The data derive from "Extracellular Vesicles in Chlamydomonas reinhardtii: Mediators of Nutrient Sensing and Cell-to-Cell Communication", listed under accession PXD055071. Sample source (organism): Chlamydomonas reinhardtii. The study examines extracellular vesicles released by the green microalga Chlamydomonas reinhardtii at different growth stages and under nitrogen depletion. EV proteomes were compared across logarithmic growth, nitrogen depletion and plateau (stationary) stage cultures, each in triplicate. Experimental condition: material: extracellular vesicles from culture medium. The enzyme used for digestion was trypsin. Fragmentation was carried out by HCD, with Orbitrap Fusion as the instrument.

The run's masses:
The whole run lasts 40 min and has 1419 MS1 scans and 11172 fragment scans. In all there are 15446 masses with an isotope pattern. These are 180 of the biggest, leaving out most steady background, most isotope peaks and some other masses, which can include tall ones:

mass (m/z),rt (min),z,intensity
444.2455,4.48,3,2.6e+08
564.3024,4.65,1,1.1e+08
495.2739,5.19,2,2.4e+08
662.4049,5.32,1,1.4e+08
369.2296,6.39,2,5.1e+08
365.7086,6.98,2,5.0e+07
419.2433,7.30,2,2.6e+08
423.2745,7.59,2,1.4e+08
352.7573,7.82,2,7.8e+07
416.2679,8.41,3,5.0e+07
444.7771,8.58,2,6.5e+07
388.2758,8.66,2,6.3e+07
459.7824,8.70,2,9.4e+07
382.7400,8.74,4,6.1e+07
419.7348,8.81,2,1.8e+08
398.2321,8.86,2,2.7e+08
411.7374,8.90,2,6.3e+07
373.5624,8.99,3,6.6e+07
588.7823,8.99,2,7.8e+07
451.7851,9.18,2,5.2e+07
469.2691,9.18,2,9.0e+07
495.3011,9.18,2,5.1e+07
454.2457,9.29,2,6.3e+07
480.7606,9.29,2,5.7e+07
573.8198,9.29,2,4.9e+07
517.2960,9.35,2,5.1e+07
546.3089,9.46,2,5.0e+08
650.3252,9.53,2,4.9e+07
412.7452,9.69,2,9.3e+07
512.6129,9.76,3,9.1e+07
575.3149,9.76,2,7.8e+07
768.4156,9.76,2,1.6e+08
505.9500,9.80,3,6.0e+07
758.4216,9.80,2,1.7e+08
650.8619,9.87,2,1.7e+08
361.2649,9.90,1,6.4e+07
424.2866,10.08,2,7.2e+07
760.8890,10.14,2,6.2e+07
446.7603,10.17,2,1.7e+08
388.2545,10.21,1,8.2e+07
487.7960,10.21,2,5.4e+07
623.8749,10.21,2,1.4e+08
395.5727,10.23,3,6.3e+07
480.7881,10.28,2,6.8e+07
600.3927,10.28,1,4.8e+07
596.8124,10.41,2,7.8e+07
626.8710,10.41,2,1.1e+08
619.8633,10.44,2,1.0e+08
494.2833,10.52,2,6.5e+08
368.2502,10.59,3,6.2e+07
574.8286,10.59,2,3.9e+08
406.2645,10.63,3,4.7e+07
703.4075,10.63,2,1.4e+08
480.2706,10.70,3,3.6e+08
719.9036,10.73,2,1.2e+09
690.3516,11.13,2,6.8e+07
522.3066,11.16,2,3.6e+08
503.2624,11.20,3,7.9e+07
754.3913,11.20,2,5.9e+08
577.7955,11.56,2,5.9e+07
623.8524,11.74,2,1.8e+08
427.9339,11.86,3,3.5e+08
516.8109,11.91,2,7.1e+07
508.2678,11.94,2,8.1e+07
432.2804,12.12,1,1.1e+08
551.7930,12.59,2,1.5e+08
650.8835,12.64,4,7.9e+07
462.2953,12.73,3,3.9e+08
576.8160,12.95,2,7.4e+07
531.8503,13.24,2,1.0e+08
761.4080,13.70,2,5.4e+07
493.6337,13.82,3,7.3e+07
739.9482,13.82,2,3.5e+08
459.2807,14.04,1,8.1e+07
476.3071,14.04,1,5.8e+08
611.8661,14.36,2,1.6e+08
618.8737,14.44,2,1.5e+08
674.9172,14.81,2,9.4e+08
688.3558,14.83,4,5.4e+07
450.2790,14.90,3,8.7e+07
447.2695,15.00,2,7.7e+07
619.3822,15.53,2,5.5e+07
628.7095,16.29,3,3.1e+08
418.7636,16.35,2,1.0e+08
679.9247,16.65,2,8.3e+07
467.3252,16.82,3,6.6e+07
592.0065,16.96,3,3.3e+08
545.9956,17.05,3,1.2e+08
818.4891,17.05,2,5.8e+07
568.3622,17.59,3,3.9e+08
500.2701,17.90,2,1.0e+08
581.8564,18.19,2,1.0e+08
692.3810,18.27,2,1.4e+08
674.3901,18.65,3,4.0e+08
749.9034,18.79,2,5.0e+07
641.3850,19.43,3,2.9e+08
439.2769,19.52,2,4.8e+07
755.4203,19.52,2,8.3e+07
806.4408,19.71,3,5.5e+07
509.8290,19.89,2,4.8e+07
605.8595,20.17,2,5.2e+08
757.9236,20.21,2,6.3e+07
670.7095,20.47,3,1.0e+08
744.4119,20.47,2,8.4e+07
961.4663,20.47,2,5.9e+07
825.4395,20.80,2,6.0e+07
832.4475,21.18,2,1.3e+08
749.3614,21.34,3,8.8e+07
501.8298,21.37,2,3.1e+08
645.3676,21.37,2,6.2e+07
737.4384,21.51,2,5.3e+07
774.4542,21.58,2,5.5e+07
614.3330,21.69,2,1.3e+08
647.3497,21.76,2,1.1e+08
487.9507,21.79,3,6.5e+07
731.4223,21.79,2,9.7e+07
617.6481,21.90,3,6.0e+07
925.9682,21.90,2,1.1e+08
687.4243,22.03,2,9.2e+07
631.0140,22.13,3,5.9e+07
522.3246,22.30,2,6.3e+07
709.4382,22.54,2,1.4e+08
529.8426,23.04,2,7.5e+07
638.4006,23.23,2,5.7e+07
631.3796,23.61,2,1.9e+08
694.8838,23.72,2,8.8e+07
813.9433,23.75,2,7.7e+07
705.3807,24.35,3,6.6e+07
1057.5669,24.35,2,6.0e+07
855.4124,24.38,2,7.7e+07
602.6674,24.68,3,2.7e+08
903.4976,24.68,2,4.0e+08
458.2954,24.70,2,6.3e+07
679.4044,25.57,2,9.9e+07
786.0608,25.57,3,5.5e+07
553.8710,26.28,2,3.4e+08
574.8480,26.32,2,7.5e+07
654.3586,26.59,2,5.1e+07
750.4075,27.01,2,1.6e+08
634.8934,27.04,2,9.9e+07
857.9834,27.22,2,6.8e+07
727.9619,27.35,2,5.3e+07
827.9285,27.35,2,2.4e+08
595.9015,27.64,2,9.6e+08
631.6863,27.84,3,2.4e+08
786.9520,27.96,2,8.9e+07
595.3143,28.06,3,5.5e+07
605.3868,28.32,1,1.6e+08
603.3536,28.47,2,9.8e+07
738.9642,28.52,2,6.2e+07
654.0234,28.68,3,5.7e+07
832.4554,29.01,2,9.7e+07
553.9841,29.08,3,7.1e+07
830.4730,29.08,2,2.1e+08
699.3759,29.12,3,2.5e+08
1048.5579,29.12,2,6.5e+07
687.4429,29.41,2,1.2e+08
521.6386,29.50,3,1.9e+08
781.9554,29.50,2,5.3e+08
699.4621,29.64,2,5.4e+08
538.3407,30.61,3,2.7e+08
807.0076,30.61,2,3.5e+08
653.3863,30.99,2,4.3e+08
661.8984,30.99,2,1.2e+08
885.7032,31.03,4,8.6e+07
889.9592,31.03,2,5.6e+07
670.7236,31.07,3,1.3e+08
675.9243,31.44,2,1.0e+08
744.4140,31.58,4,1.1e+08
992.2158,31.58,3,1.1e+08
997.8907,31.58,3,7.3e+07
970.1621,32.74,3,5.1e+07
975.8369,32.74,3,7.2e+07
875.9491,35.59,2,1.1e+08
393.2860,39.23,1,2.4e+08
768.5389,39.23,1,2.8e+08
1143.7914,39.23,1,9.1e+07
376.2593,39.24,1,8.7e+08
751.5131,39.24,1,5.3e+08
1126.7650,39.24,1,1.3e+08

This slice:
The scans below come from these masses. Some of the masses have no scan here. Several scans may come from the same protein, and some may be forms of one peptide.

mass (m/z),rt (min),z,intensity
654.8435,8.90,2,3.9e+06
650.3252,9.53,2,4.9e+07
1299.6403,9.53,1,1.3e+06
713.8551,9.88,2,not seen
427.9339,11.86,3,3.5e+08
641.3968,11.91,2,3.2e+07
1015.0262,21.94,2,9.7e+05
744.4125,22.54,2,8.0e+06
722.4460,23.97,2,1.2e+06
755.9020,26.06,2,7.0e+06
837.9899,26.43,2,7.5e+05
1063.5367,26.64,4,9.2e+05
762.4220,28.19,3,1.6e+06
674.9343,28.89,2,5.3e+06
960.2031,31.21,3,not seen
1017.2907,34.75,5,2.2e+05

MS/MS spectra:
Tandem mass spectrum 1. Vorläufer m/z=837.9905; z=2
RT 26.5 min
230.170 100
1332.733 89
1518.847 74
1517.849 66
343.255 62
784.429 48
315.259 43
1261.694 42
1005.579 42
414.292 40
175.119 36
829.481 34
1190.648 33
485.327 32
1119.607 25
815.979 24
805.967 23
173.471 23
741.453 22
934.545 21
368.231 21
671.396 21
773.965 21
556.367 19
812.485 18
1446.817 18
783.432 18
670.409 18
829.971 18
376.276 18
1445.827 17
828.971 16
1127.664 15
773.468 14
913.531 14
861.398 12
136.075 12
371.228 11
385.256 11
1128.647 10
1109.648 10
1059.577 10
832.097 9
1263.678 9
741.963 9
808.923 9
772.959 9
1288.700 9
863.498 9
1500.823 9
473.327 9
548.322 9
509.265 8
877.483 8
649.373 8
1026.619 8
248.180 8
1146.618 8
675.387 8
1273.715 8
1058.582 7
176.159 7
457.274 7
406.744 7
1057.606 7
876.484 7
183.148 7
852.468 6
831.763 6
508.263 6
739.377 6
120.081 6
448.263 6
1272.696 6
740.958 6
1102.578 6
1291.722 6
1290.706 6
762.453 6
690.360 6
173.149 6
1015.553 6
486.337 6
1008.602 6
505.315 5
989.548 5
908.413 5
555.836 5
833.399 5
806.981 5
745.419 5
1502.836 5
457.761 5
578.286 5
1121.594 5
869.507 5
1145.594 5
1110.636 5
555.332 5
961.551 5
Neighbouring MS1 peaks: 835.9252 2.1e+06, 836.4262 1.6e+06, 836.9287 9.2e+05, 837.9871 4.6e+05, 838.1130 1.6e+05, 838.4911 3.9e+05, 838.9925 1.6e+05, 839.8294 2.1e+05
Match: (tmt)-IAAANAATLTYPLR [near certain]
Protein: Uncharacterized protein (CHLRE_18g750047v5, A0A2K3CNK7)
Assigned peaks: immonium Y 136.075 | y1 175.119 | whole tag 230.170 | a1 315.259 | b1 343.255 | y3-NH3 368.231 | y3 385.256 | b2 414.292 | b3 485.327 | y4 548.322 | b4 556.367 | y5 649.373 | b5 670.409 | b6 741.453 | y6-NH3 745.419 | y6 762.453 | b7 812.485 | prec-NH3^2 829.481 | y7 863.498 | b8 913.531 | y8 934.545 | y9 1005.579 | b9-H2O 1008.602 | b9 1026.619 | y10-NH3 1102.578 | b10-H2O 1109.648 | b10-NH3 1110.636 | y10 1119.607 | b10 1127.664 | y11 1190.648 | y12 1261.694 | b11-NH3 1273.715 | y13 1332.733

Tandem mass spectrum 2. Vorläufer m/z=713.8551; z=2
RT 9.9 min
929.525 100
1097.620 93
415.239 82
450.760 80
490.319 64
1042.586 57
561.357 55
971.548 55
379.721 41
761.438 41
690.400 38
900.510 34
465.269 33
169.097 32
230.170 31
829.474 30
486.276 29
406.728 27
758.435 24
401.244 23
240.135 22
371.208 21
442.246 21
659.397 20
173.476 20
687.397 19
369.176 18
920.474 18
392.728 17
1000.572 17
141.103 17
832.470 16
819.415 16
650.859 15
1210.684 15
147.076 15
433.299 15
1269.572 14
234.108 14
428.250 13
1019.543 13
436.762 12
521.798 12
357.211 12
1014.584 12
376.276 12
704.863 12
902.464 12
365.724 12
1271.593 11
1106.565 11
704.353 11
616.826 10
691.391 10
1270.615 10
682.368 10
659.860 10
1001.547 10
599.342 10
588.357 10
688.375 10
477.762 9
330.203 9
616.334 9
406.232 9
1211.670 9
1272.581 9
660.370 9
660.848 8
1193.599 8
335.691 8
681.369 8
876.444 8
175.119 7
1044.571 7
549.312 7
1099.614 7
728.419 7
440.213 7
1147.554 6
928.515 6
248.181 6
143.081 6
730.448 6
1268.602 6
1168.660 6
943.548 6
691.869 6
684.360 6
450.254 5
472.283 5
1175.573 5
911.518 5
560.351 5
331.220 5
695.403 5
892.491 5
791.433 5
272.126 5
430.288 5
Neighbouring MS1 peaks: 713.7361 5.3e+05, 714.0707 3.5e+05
Match: (tmt)-TVTGAC(cam)TVSSSQ [very likely]
Protein: Uncharacterized protein (CHLRE_18g750047v5, A0A2K3CNK7)
Assigned peaks: y1 147.076 | whole tag 230.170 | y2 234.108 | b1 331.220 | b2 430.288 | b4 588.357 | b5 659.397 | prec-H2O^2 704.863 | a6 791.433 | b6 819.415 | b7-H2O 902.464 | b7 920.474 | b8-H2O 1001.547 | b8 1019.543 | b9 1106.565 | b10 1193.599

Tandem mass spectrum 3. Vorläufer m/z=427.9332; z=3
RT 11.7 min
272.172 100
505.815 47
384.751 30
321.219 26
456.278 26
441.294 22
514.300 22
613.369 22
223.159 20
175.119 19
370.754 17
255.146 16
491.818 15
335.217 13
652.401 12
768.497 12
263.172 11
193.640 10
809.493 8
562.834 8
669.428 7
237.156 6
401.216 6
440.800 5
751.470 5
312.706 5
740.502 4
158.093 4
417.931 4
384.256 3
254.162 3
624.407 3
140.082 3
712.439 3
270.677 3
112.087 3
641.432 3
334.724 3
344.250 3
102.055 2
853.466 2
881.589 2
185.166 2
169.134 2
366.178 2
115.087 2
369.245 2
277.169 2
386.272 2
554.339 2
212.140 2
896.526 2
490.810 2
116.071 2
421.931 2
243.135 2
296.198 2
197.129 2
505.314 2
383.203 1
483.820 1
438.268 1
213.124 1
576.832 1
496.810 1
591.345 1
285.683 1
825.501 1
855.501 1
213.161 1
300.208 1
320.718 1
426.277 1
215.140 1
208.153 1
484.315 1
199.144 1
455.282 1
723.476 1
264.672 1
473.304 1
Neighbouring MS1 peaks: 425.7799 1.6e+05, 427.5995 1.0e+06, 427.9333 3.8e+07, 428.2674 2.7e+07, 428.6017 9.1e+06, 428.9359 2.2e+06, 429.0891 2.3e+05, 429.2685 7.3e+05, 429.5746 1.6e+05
Match: (tmt)-RSPVVIEPR [near certain]
Protein: Uncharacterized protein (CHLRE_18g750047v5, A0A2K3CNK7)
Assigned peaks: immonium E 102.055 | immonium R-NH3 112.087 | y1-NH3 158.093 | int. PV-CO 169.134 | y1 175.119 | int. VI-CO 185.166 | b1^2 193.640 | int. PV 197.129 | int. VV 199.144 | int. VI 213.161 | int. IE-CO 215.140 | b2^2 237.156 | int. IE 243.135 | y2-H2O 254.162 | y2-NH3 255.146 | y2 272.172 | b3-NH3^2 277.169 | b3^2 285.683 | int. PVV 296.198 | b4^2 335.217 | y3-H2O 383.203 | b5^2 384.751 | b1 386.272 | y3 401.216 | prec-H2O^3 421.931 | b6^2 441.294 | b2-NH3 456.278 | b2 473.304 | b7-H2O^2 496.810 | b7^2 505.815 | y4 514.300 | b8^2 554.339 | y5 613.369 | a4 641.432 | b4-NH3 652.401 | b4 669.428 | y6 712.439 | a5 740.502 | b5-NH3 751.470 | b5 768.497 | y7 809.493 | y8 896.526

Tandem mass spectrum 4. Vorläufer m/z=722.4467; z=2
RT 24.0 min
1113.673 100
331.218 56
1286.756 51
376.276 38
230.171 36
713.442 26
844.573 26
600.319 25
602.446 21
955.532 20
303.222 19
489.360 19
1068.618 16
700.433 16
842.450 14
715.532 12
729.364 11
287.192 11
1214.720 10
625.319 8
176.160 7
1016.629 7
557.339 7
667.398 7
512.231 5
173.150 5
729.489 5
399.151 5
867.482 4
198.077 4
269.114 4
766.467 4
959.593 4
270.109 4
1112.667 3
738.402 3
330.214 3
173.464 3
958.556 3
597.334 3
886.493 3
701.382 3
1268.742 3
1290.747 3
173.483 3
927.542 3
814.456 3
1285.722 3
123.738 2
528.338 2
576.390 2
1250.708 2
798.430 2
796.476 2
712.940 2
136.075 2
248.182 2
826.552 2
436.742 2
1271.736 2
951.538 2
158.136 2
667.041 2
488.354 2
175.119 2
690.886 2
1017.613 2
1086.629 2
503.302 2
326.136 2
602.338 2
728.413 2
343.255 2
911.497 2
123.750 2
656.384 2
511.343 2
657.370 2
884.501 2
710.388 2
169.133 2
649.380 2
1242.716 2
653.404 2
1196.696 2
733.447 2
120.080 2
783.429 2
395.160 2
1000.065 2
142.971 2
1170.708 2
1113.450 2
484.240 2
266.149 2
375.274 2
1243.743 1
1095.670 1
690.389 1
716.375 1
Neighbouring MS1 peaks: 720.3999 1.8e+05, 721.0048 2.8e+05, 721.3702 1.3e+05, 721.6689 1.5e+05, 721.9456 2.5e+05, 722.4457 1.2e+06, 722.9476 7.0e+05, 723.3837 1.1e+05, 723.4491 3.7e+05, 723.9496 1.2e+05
Match: (tmt)-TPGDEILIK(tmt) [near certain]
Protein: Uncharacterized protein (CHLRE_18g750047v5, A0A2K3CNK7)
Assigned peaks: whole tag 230.171 | int. PGD 270.109 | a1 303.222 | b1 331.218 | y1 376.276 | int. PGDE 399.151 | y2 489.360 | y8^2 557.339 | b4 600.319 | y3 602.446 | int. PGDEIL 625.319 | prec-H2O^2 713.442 | y4 715.532 | b5 729.364 | a6 814.456 | b6 842.450 | y5 844.573 | a7 927.542 | b7 955.532 | y6 959.593 | y7 1016.629 | b8 1068.618 | y8-H2O 1095.670 | y8 1113.673

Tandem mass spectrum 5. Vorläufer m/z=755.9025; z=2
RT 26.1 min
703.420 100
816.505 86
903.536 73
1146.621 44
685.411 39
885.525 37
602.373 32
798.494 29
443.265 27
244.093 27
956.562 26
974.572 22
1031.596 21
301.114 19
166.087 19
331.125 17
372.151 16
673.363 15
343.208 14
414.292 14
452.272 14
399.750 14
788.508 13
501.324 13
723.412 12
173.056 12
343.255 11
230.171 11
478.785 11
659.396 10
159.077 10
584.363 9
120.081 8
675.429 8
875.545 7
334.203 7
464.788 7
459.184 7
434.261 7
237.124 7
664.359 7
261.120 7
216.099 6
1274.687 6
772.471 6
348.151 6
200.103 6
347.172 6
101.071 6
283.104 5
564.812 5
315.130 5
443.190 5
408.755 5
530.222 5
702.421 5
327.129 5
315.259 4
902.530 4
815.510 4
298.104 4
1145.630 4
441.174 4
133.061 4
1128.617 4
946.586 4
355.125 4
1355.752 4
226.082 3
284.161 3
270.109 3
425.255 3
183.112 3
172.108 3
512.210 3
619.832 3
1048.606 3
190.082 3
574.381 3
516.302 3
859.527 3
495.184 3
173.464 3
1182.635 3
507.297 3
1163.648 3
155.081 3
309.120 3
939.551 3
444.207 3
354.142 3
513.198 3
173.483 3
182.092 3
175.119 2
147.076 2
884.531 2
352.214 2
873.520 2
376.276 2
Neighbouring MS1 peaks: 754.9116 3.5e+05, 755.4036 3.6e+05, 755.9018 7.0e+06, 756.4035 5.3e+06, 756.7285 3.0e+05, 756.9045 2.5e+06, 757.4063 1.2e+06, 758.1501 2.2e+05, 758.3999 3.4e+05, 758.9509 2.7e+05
Match: (tmt)-LASTTLSAGDQAF [near certain]
Protein: Uncharacterized protein (CHLRE_18g750047v5, A0A2K3CNK7)
Assigned peaks: immonium Q 101.071 | immonium F 120.081 | int. AS 159.077 | y1 166.087 | int. QA-CO 172.108 | int. GD 173.056 | int. QA 200.103 | int. SAG 216.099 | whole tag 230.171 | y2 237.124 | int. DQ 244.093 | int. GDQ 301.114 | int. DQA 315.130 | a1 315.259 | int. SAGD 331.125 | b1 343.255 | y3-H2O 347.172 | int. AGDQ 372.151 | b2 414.292 | b3 501.324 | a4 574.381 | b4-H2O 584.363 | b4 602.373 | a5 675.429 | b5-H2O 685.411 | b5 703.420 | a6 788.508 | b6-H2O 798.494 | b6 816.505 | a7 875.545 | b7-H2O 885.525 | b7 903.536 | b8-H2O 956.562 | b8 974.572 | b9 1031.596 | b10-H2O 1128.617 | b10 1146.621 | b11 1274.687

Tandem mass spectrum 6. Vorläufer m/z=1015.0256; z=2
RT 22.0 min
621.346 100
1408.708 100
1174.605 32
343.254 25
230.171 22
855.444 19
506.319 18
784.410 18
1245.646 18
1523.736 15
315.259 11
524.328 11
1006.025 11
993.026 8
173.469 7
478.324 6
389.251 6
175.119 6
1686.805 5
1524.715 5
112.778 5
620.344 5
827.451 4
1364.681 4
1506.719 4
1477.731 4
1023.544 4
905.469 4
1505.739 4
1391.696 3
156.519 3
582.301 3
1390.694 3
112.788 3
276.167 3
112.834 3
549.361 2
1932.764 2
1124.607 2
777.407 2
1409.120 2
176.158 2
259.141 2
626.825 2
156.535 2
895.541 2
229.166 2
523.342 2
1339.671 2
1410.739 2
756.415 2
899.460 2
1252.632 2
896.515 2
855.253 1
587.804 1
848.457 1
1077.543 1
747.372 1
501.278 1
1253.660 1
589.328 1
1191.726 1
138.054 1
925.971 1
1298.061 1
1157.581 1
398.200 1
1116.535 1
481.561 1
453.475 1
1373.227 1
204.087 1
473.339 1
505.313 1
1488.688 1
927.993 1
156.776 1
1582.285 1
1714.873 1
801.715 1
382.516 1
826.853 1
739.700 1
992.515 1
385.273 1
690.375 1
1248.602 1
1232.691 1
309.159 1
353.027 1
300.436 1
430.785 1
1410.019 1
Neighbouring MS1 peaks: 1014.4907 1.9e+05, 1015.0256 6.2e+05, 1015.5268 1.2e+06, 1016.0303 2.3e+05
Match: (tmt)-LYDYAPATGASTAEITR [near certain]
Protein: Uncharacterized protein (CHLRE_18g750047v5, A0A2K3CNK7)
Assigned peaks: y1 175.119 | whole tag 230.171 | y2-NH3 259.141 | y2 276.167 | a1 315.259 | b1 343.254 | y3 389.251 | a2 478.324 | b2 506.319 | y12^2 587.804 | y5 589.328 | b3 621.346 | y6 690.375 | a4 756.415 | y7 777.407 | b4 784.410 | a5 827.451 | y8 848.457 | b5 855.444 | y9 905.469 | prec-H2O^2 1006.025 | b7 1023.544 | y11 1077.543 | y12-NH3 1157.581 | y12 1174.605 | y13 1245.646 | b10 1252.632 | b11 1339.671 | y14-H2O 1390.694 | y14-NH3 1391.696 | y14 1408.708 | y15-H2O 1505.739 | y15-NH3 1506.719 | y15 1523.736 | y16 1686.805

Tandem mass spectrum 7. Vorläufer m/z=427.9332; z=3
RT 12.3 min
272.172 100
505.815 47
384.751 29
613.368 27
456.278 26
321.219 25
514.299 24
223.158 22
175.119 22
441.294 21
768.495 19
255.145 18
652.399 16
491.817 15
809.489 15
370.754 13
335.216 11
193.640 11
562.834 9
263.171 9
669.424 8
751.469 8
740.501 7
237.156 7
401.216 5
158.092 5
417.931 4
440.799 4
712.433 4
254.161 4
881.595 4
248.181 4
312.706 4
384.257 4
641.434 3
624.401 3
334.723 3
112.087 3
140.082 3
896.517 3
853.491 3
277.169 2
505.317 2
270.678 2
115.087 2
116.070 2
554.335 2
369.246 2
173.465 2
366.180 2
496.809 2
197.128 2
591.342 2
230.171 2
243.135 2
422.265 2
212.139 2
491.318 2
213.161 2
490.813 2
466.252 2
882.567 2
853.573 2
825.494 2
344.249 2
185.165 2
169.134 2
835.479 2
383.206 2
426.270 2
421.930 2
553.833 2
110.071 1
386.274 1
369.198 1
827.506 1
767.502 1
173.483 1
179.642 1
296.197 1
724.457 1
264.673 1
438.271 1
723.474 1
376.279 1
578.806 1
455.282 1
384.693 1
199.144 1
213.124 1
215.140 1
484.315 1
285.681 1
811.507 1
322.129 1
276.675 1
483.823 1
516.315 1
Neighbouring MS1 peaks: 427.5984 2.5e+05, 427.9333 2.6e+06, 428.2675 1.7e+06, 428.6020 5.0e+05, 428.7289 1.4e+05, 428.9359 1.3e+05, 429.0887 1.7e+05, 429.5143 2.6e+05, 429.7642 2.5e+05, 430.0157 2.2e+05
The same precursor as scan 3. Shared peaks include that scan's y1, y2, y3, y4, y5, y6, y7 and y8.
Match: (tmt)-RSPVVIEPR [near certain]
Protein: Uncharacterized protein (CHLRE_18g750047v5, A0A2K3CNK7)
Assigned peaks: immonium R-NH3 112.087 | y1-NH3 158.092 | int. PV-CO 169.134 | y1 175.119 | int. VI-CO 185.165 | b1^2 193.640 | int. PV 197.128 | int. VV 199.144 | int. VI 213.161 | int. IE-CO 215.140 | whole tag 230.171 | b2^2 237.156 | int. IE 243.135 | y2-H2O 254.161 | y2-NH3 255.145 | y2 272.172 | b3-H2O^2 276.675 | b3-NH3^2 277.169 | b3^2 285.681 | int. PVV 296.197 | b4^2 335.216 | y3-H2O 383.206 | b5^2 384.751 | b1 386.274 | y3 401.216 | prec-H2O^3 421.930 | prec-H2O^3 M+1 422.265 | b6^2 441.294 | b2-NH3 456.278 | b7-H2O^2 496.809 | b7^2 505.815 | y4 514.299 | b8^2 554.335 | y5 613.368 | a4 641.434 | b4-NH3 652.399 | b4 669.424 | y6 712.433 | a5 740.501 | b5-NH3 751.469 | b5 768.495 | y7 809.489 | y8 896.517

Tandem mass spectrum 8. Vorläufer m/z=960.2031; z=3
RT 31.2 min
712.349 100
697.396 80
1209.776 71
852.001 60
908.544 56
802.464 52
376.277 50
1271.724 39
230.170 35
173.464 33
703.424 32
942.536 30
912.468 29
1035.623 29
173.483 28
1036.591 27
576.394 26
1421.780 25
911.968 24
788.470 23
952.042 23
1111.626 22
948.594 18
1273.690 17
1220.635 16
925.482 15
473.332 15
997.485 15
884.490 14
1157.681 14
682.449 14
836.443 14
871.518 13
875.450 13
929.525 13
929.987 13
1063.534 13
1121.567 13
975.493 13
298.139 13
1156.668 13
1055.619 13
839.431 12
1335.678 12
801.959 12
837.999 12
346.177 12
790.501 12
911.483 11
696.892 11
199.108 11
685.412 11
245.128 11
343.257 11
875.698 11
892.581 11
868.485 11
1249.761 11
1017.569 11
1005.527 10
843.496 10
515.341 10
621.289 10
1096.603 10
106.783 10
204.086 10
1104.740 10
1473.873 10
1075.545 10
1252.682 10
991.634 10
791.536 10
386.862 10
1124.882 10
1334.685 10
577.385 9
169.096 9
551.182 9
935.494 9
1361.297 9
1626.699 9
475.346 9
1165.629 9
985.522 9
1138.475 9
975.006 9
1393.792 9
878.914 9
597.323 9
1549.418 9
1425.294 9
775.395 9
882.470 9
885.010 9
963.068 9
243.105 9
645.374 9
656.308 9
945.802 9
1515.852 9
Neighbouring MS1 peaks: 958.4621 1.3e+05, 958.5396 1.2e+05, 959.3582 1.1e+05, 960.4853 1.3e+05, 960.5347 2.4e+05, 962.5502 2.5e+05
Match: (tmt)-TLASTPAALTDPTC(cam)TLSGTTLTVK(tmt) [near certain]
Protein: Uncharacterized protein (CHLRE_18g750047v5, A0A2K3CNK7)
Assigned peaks: whole tag 230.170 | y1 376.277 | y2 475.346 | b3 515.341 | y3 576.394 | b5-H2O 685.412 | y11-NH3^2 696.892 | b5 703.424 | b7 871.518 | y15^2 912.468 | b8 942.536 | y7 948.594 | y8 1035.623 | b9 1055.619 | b10 1156.668 | b10 M+1 1157.681 | y10 1249.761 | b11 1271.724

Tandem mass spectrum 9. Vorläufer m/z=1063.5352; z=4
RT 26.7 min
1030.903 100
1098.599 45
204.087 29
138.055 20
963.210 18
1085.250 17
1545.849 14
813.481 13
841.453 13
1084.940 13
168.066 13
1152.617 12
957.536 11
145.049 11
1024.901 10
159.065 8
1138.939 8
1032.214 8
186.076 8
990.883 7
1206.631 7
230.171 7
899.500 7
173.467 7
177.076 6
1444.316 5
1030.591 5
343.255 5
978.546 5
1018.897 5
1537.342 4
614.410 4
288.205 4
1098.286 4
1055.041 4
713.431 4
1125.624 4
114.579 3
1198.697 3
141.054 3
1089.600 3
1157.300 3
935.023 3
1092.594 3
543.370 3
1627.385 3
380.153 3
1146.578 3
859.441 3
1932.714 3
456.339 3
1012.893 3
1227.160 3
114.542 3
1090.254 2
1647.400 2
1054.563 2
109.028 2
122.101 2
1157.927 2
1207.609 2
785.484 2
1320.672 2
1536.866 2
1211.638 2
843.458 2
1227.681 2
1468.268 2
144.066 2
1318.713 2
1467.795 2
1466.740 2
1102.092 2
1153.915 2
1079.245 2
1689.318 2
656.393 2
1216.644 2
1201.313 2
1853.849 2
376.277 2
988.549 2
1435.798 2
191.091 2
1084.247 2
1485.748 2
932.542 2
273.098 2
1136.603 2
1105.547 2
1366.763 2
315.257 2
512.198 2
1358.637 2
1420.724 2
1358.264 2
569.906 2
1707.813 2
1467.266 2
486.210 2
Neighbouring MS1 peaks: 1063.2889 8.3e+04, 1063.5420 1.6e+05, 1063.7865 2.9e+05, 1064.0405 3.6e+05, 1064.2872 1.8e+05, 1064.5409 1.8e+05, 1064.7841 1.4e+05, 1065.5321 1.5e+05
Match: (tmt)-LLSAGNFSAGDTVNIK(tmt)PQQAELR with an N-glycan of about 1363 Da, composition not settled, taking the precursor as the M+1 isotope peak [very likely]
Protein: Uncharacterized protein (CHLRE_18g750047v5, A0A2K3CNK7)
Assigned peaks: HexNAc fragment oxonium 138.055 | HexNAc fragment oxonium 144.066 | HexNAc-2H2O oxonium 168.066 | HexNAc-H2O oxonium 186.076 | HexNAc oxonium 204.087 | whole tag 230.171 | y2 288.205 | a1 315.257 | b1 343.255 | b2 456.339 | HexHexNAcFuc oxonium 512.198 | b3 543.370 | b4 614.410 | y9^2 656.393 | y10^2 713.431 | b6 785.484 | y12^2 813.481 | y7 841.453 | y14^2 899.500 | b7 932.542 | y15^2 935.023 | Y0^3 963.210 | y16^2 978.546 | Y1^3 1030.903 | Y2^3 1098.599 | Y3^3 1152.617 | y8 1198.697 | Y4^3 1206.631 | y21^2 1216.644 | b20-NH3^2 1227.681 | Y0^2 1444.316 | Y1^2 1545.849 | Y2^2 1647.400

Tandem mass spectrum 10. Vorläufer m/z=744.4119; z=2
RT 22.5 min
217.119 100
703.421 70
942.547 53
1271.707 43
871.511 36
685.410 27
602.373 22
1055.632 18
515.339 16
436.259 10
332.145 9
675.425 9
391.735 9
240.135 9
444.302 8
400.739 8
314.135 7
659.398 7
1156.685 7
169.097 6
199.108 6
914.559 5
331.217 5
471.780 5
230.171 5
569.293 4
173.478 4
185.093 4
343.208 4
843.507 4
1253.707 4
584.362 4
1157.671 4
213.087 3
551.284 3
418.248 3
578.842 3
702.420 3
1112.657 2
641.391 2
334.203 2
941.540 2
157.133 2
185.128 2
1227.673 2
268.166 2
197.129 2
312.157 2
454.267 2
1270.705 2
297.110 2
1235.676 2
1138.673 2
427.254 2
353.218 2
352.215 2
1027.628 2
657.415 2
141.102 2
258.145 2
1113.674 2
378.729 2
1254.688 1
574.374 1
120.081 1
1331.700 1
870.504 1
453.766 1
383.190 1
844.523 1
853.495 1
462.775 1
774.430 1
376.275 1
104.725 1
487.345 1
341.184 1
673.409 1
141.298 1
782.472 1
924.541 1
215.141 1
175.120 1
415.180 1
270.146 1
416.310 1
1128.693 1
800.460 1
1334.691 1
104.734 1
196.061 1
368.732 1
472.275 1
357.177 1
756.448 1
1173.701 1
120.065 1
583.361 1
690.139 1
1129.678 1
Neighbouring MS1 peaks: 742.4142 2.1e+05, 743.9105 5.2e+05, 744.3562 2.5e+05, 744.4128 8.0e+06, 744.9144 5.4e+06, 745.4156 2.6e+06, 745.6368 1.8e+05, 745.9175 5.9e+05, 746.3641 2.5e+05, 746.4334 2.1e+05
Against scan 8, the neutral mass is about 1390.78 Da lighter. Shared peaks include that scan's b3, b5, b7, b8, b9, b10 and b11.
Match: (tmt)-TLASTPAALTDPT [near certain]
Protein: Uncharacterized protein (CHLRE_18g750047v5, A0A2K3CNK7)
Assigned peaks: y1 120.065 | int. PA-CO 141.102 | int. LA-CO 157.133 | int. PA 169.097 | int. DP-CO 185.093 | int. LA 185.128 | int. LT-H2O 197.129 | y2-H2O 199.108 | int. DP 213.087 | int. LT 215.141 | y2 217.119 | whole tag 230.171 | int. PAA 240.135 | int. TPA 270.146 | y3-H2O 314.135 | b1 331.217 | y3 332.145 | int. TPAA 341.184 | int. PAAL 353.218 | int. ASTP 357.177 | y4-H2O 415.180 | a2 416.310 | b2 444.302 | int. PAALT 454.267 | a3 487.345 | b3 515.339 | int. PAALTD 569.293 | a4 574.374 | b4-H2O 584.362 | b4 602.373 | a5 675.425 | b5-H2O 685.410 | b5 703.421 | b7-H2O 853.495 | b7 871.511 | b8-H2O 924.541 | b8 942.547 | b9 1055.632 | b10-H2O 1138.673 | b10 1156.685 | b11-H2O 1253.707 | b11 1271.707

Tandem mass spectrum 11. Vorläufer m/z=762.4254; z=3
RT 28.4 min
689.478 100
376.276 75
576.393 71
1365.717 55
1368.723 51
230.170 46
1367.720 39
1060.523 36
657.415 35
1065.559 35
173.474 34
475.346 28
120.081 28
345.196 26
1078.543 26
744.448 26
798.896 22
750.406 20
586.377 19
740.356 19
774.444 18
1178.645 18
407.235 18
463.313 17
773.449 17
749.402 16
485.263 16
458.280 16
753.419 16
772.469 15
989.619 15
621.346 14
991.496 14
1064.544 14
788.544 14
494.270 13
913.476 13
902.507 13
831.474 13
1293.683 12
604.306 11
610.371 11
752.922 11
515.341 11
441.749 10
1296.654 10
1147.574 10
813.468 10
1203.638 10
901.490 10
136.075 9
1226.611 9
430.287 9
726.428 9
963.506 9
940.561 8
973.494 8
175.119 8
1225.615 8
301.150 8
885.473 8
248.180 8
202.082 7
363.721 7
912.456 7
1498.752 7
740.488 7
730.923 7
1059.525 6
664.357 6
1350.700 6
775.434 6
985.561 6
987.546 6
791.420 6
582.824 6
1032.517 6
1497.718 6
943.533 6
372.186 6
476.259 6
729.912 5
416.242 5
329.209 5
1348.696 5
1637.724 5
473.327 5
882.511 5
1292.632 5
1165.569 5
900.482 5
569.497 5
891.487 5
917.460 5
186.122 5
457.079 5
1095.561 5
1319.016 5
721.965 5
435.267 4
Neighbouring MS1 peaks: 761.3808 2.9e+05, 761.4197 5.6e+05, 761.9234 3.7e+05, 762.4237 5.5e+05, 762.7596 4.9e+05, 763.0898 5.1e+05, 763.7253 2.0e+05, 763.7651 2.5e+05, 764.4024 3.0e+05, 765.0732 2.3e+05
Match: (tmt)-TLAAASSC(cam)SFASNVITVK(tmt) [near certain]
Protein: Uncharacterized protein (CHLRE_18g750047v5, A0A2K3CNK7)
Assigned peaks: immonium F 120.081 | whole tag 230.170 | int. SNV 301.150 | int. ASNV 372.186 | y1 376.276 | y2 475.346 | b3 515.341 | y3 576.393 | b4 586.377 | b5 657.415 | y4 689.478 | b6 744.448 | y5 788.544 | b7-H2O 813.468 | b7 831.474 | b8-H2O 973.494 | y7 989.619 | b9-H2O 1060.523 | b9 1078.543 | b10 1225.615 | b10 M+1 1226.611 | b11 1296.654 | b13 1497.718

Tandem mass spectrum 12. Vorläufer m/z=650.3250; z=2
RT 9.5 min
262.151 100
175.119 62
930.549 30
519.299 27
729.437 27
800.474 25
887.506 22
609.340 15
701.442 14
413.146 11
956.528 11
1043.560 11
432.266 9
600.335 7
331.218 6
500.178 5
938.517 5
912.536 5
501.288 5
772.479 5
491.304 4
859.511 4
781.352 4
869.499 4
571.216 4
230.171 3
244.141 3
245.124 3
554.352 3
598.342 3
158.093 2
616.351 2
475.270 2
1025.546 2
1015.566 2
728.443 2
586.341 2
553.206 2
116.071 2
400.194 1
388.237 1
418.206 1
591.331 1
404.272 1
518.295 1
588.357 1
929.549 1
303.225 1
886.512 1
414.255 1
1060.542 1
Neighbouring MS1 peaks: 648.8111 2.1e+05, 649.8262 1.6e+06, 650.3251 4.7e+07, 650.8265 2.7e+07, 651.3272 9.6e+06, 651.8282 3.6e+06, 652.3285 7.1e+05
Match: (tmt)-TTSPIASC(triox)SR [very likely]
Protein: Uncharacterized protein (CHLRE_18g750047v5, A0A2K3CNK7)
Assigned peaks: y1-NH3 158.093 | y1 175.119 | whole tag 230.171 | y2-H2O 244.141 | y2-NH3 245.124 | y2 262.151 | a1 303.225 | b1 331.218 | a2 404.272 | y3 413.146 | b2-H2O 414.255 | b2 432.266 | a3 491.304 | y4 500.178 | b3-H2O 501.288 | b3 519.299 | y5-H2O 553.206 | y5 571.216 | a4 588.357 | b4-H2O 598.342 | b4 616.351 | a5 701.442 | b5 729.437 | a6 772.479 | y7 781.352 | b6 800.474 | a7 859.511 | b7-H2O 869.499 | b7 887.506

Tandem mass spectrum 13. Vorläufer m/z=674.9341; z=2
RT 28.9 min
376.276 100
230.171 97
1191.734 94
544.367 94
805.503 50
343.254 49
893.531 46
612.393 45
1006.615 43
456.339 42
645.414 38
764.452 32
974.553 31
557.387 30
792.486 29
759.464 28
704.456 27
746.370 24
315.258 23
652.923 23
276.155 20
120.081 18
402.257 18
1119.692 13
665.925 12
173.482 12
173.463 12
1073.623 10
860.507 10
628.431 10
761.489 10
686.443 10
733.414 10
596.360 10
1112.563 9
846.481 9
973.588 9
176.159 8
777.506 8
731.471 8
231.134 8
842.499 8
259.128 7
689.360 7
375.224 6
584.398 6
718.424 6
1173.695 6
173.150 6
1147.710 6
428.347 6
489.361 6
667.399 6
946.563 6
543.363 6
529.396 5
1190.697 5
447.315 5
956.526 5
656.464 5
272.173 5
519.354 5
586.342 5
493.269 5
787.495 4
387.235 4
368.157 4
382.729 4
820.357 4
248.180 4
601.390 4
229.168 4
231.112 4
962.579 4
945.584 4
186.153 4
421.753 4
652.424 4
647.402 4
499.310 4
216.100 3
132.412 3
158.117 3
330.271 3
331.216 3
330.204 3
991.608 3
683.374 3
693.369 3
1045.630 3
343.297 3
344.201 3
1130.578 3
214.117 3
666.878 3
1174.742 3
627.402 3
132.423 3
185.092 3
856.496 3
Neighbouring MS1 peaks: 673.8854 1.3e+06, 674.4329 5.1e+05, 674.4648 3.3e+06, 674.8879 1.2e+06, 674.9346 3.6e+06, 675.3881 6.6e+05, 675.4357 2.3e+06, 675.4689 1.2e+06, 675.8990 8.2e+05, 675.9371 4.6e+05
Match: (tmt)-LLTFTPAK(tmt) [near certain]
Protein: Uncharacterized protein (CHLRE_18g750047v5, A0A2K3CNK7)
Assigned peaks: immonium F 120.081 | whole tag 230.171 | a1 315.258 | b1 343.254 | y1 376.276 | a2 428.347 | y2 447.315 | b2 456.339 | a3 529.396 | y3 544.367 | b3 557.387 | y4-H2O 627.402 | y4 645.414 | prec-H2O^2 665.925 | b4-H2O 686.443 | b4 704.456 | a5 777.506 | b5-H2O 787.495 | y5 792.486 | b5 805.503 | y6 893.531 | b7 973.588 | y7 1006.615

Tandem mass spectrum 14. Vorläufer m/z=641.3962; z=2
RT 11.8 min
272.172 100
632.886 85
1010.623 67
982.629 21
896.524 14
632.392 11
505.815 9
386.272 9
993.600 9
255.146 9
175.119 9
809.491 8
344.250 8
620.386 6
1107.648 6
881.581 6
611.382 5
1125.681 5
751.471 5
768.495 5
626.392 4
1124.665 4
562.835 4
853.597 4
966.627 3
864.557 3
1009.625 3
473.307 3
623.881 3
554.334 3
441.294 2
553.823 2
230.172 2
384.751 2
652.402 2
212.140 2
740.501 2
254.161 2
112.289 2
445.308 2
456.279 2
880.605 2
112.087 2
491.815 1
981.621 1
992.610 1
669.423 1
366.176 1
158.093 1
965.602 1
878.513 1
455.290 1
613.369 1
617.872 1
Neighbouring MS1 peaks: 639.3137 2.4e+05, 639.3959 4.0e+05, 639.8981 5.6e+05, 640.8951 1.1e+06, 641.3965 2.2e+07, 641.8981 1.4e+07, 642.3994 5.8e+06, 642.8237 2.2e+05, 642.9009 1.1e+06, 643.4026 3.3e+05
Same neutral mass as scan 3, in a different charge state and at about the same time. Recurring here: scan 3's b5^2, b6^2, b7^2, y1, y2, y5, y7 and y8.
Match: (tmt)-RSPVVIEPR [near certain]
Protein: Uncharacterized protein (CHLRE_18g750047v5, A0A2K3CNK7)
Assigned peaks: immonium R-NH3 112.087 | y1-NH3 158.093 | y1 175.119 | whole tag 230.172 | y2-H2O 254.161 | y2-NH3 255.146 | y2 272.172 | b5^2 384.751 | b1 386.272 | b6^2 441.294 | a2 445.308 | b2-H2O 455.290 | b2-NH3 456.279 | b2 473.307 | b7^2 505.815 | y5 613.369 | prec-H2O^2 632.392 | prec-NH3^2 632.886 | b4-NH3 652.402 | b4 669.423 | a5 740.501 | b5-NH3 751.471 | b5 768.495 | y7 809.491 | b6-NH3 864.557 | y8-H2O 878.513 | b6 881.581 | y8 896.524 | a7 982.629 | b7-H2O 992.610 | b7-NH3 993.600 | b7 1010.623

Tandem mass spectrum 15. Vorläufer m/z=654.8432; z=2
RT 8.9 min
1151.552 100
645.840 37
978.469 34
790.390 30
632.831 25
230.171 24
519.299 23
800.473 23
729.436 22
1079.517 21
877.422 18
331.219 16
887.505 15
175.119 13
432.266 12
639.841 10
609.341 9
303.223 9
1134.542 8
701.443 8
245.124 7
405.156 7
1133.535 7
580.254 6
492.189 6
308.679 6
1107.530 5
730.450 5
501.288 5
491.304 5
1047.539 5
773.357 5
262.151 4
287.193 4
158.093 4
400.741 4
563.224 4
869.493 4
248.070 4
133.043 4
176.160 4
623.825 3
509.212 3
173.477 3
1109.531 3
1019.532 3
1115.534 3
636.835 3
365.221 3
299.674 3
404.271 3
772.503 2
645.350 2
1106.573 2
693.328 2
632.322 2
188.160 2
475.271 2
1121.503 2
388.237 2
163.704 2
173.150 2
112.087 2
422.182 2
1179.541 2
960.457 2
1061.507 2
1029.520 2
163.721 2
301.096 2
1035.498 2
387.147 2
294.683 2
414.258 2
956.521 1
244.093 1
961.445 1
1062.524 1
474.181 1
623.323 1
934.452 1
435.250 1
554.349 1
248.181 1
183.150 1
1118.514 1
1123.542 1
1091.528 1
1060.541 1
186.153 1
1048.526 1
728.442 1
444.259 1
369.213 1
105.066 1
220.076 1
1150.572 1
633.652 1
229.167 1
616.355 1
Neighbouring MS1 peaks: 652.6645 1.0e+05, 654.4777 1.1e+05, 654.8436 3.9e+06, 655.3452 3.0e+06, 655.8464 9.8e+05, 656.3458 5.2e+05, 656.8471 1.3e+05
Compared with scan 12, this peptide measures about 9.04 Da heavier. Shared peaks include that scan's b2, b3, b4, b5, b6, b7, y1 and y2. Moved by the same mass: scan 12's y3 to 422.182, y4 to 509.212, y5 to 580.254, y7 to 790.390.
Match: (tmt)-TTSPIASC(cam)SR [near certain]
Protein: Uncharacterized protein (CHLRE_18g750047v5, A0A2K3CNK7)
Assigned peaks: immonium R-NH3 112.087 | immonium C(cam) 133.043 | y1-NH3 158.093 | y1 175.119 | int. SC(cam)-CO 220.076 | whole tag 230.171 | y2-NH3 245.124 | int. SC(cam) 248.070 | y2 262.151 | a1 303.223 | b1 331.219 | int. SPIA 369.213 | a2 404.271 | y3-NH3 405.156 | b2-H2O 414.258 | y3 422.182 | b2 432.266 | a3 491.304 | y4-NH3 492.189 | b3-H2O 501.288 | y4 509.212 | b3 519.299 | y5-NH3 563.224 | y5 580.254 | b4 616.355 | prec-H2O^2 645.840 | a5 701.443 | b5 729.436 | y7-NH3 773.357 | y7 790.390 | b6 800.473 | b7-H2O 869.493 | y8 877.422 | b7 887.505 | y9-H2O 960.457 | y9-NH3 961.445 | y9 978.469 | b8-H2O 1029.520 | b8 1047.539

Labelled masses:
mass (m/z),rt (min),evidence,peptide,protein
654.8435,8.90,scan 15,(tmt)-TTSPIASC(cam)SR,Uncharacterized protein (A0A2K3CNK7)
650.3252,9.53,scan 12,(tmt)-TTSPIASC(triox)SR,Uncharacterized protein (A0A2K3CNK7)
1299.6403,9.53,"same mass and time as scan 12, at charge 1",(tmt)-TTSPIASC(triox)SR,Uncharacterized protein (A0A2K3CNK7)
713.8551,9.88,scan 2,(tmt)-TVTGAC(cam)TVSSSQ,Uncharacterized protein (A0A2K3CNK7)
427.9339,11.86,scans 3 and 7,(tmt)-RSPVVIEPR,Uncharacterized protein (A0A2K3CNK7)
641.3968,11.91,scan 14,(tmt)-RSPVVIEPR,Uncharacterized protein (A0A2K3CNK7)
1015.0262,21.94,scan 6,(tmt)-LYDYAPATGASTAEITR,Uncharacterized protein (A0A2K3CNK7)
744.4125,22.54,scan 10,(tmt)-TLASTPAALTDPT,Uncharacterized protein (A0A2K3CNK7)
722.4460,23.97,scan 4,(tmt)-TPGDEILIK(tmt),Uncharacterized protein (A0A2K3CNK7)
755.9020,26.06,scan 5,(tmt)-LASTTLSAGDQAF,Uncharacterized protein (A0A2K3CNK7)
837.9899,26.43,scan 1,(tmt)-IAAANAATLTYPLR,Uncharacterized protein (A0A2K3CNK7)
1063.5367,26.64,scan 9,"(tmt)-LLSAGNFSAGDTVNIK(tmt)PQQAELR with an N-glycan of about 1363 Da, composition not settled, taking the precursor as the M+1 isotope peak",Uncharacterized protein (A0A2K3CNK7)
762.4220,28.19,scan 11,(tmt)-TLAAASSC(cam)SFASNVITVK(tmt),Uncharacterized protein (A0A2K3CNK7)
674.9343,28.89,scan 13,(tmt)-LLTFTPAK(tmt),Uncharacterized protein (A0A2K3CNK7)
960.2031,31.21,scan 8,(tmt)-TLASTPAALTDPTC(cam)TLSGTTLTVK(tmt),Uncharacterized protein (A0A2K3CNK7)
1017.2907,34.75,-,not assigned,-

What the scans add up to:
- Scans 1, 2, 3, 4, 5, 6, 7, 8, 9, 10, 11, 12, 13, 14 and 15: 12 peptides of Uncharacterized protein (CHLRE_18g750047v5, A0A2K3CNK7). These scans cover residues 2861-2869, 3006-3022, 3042-3078, 3157-3182, 3200-3213, 3518-3529, 3542-3550, 3624-3633 and 3867-3889 of its 4534 residues.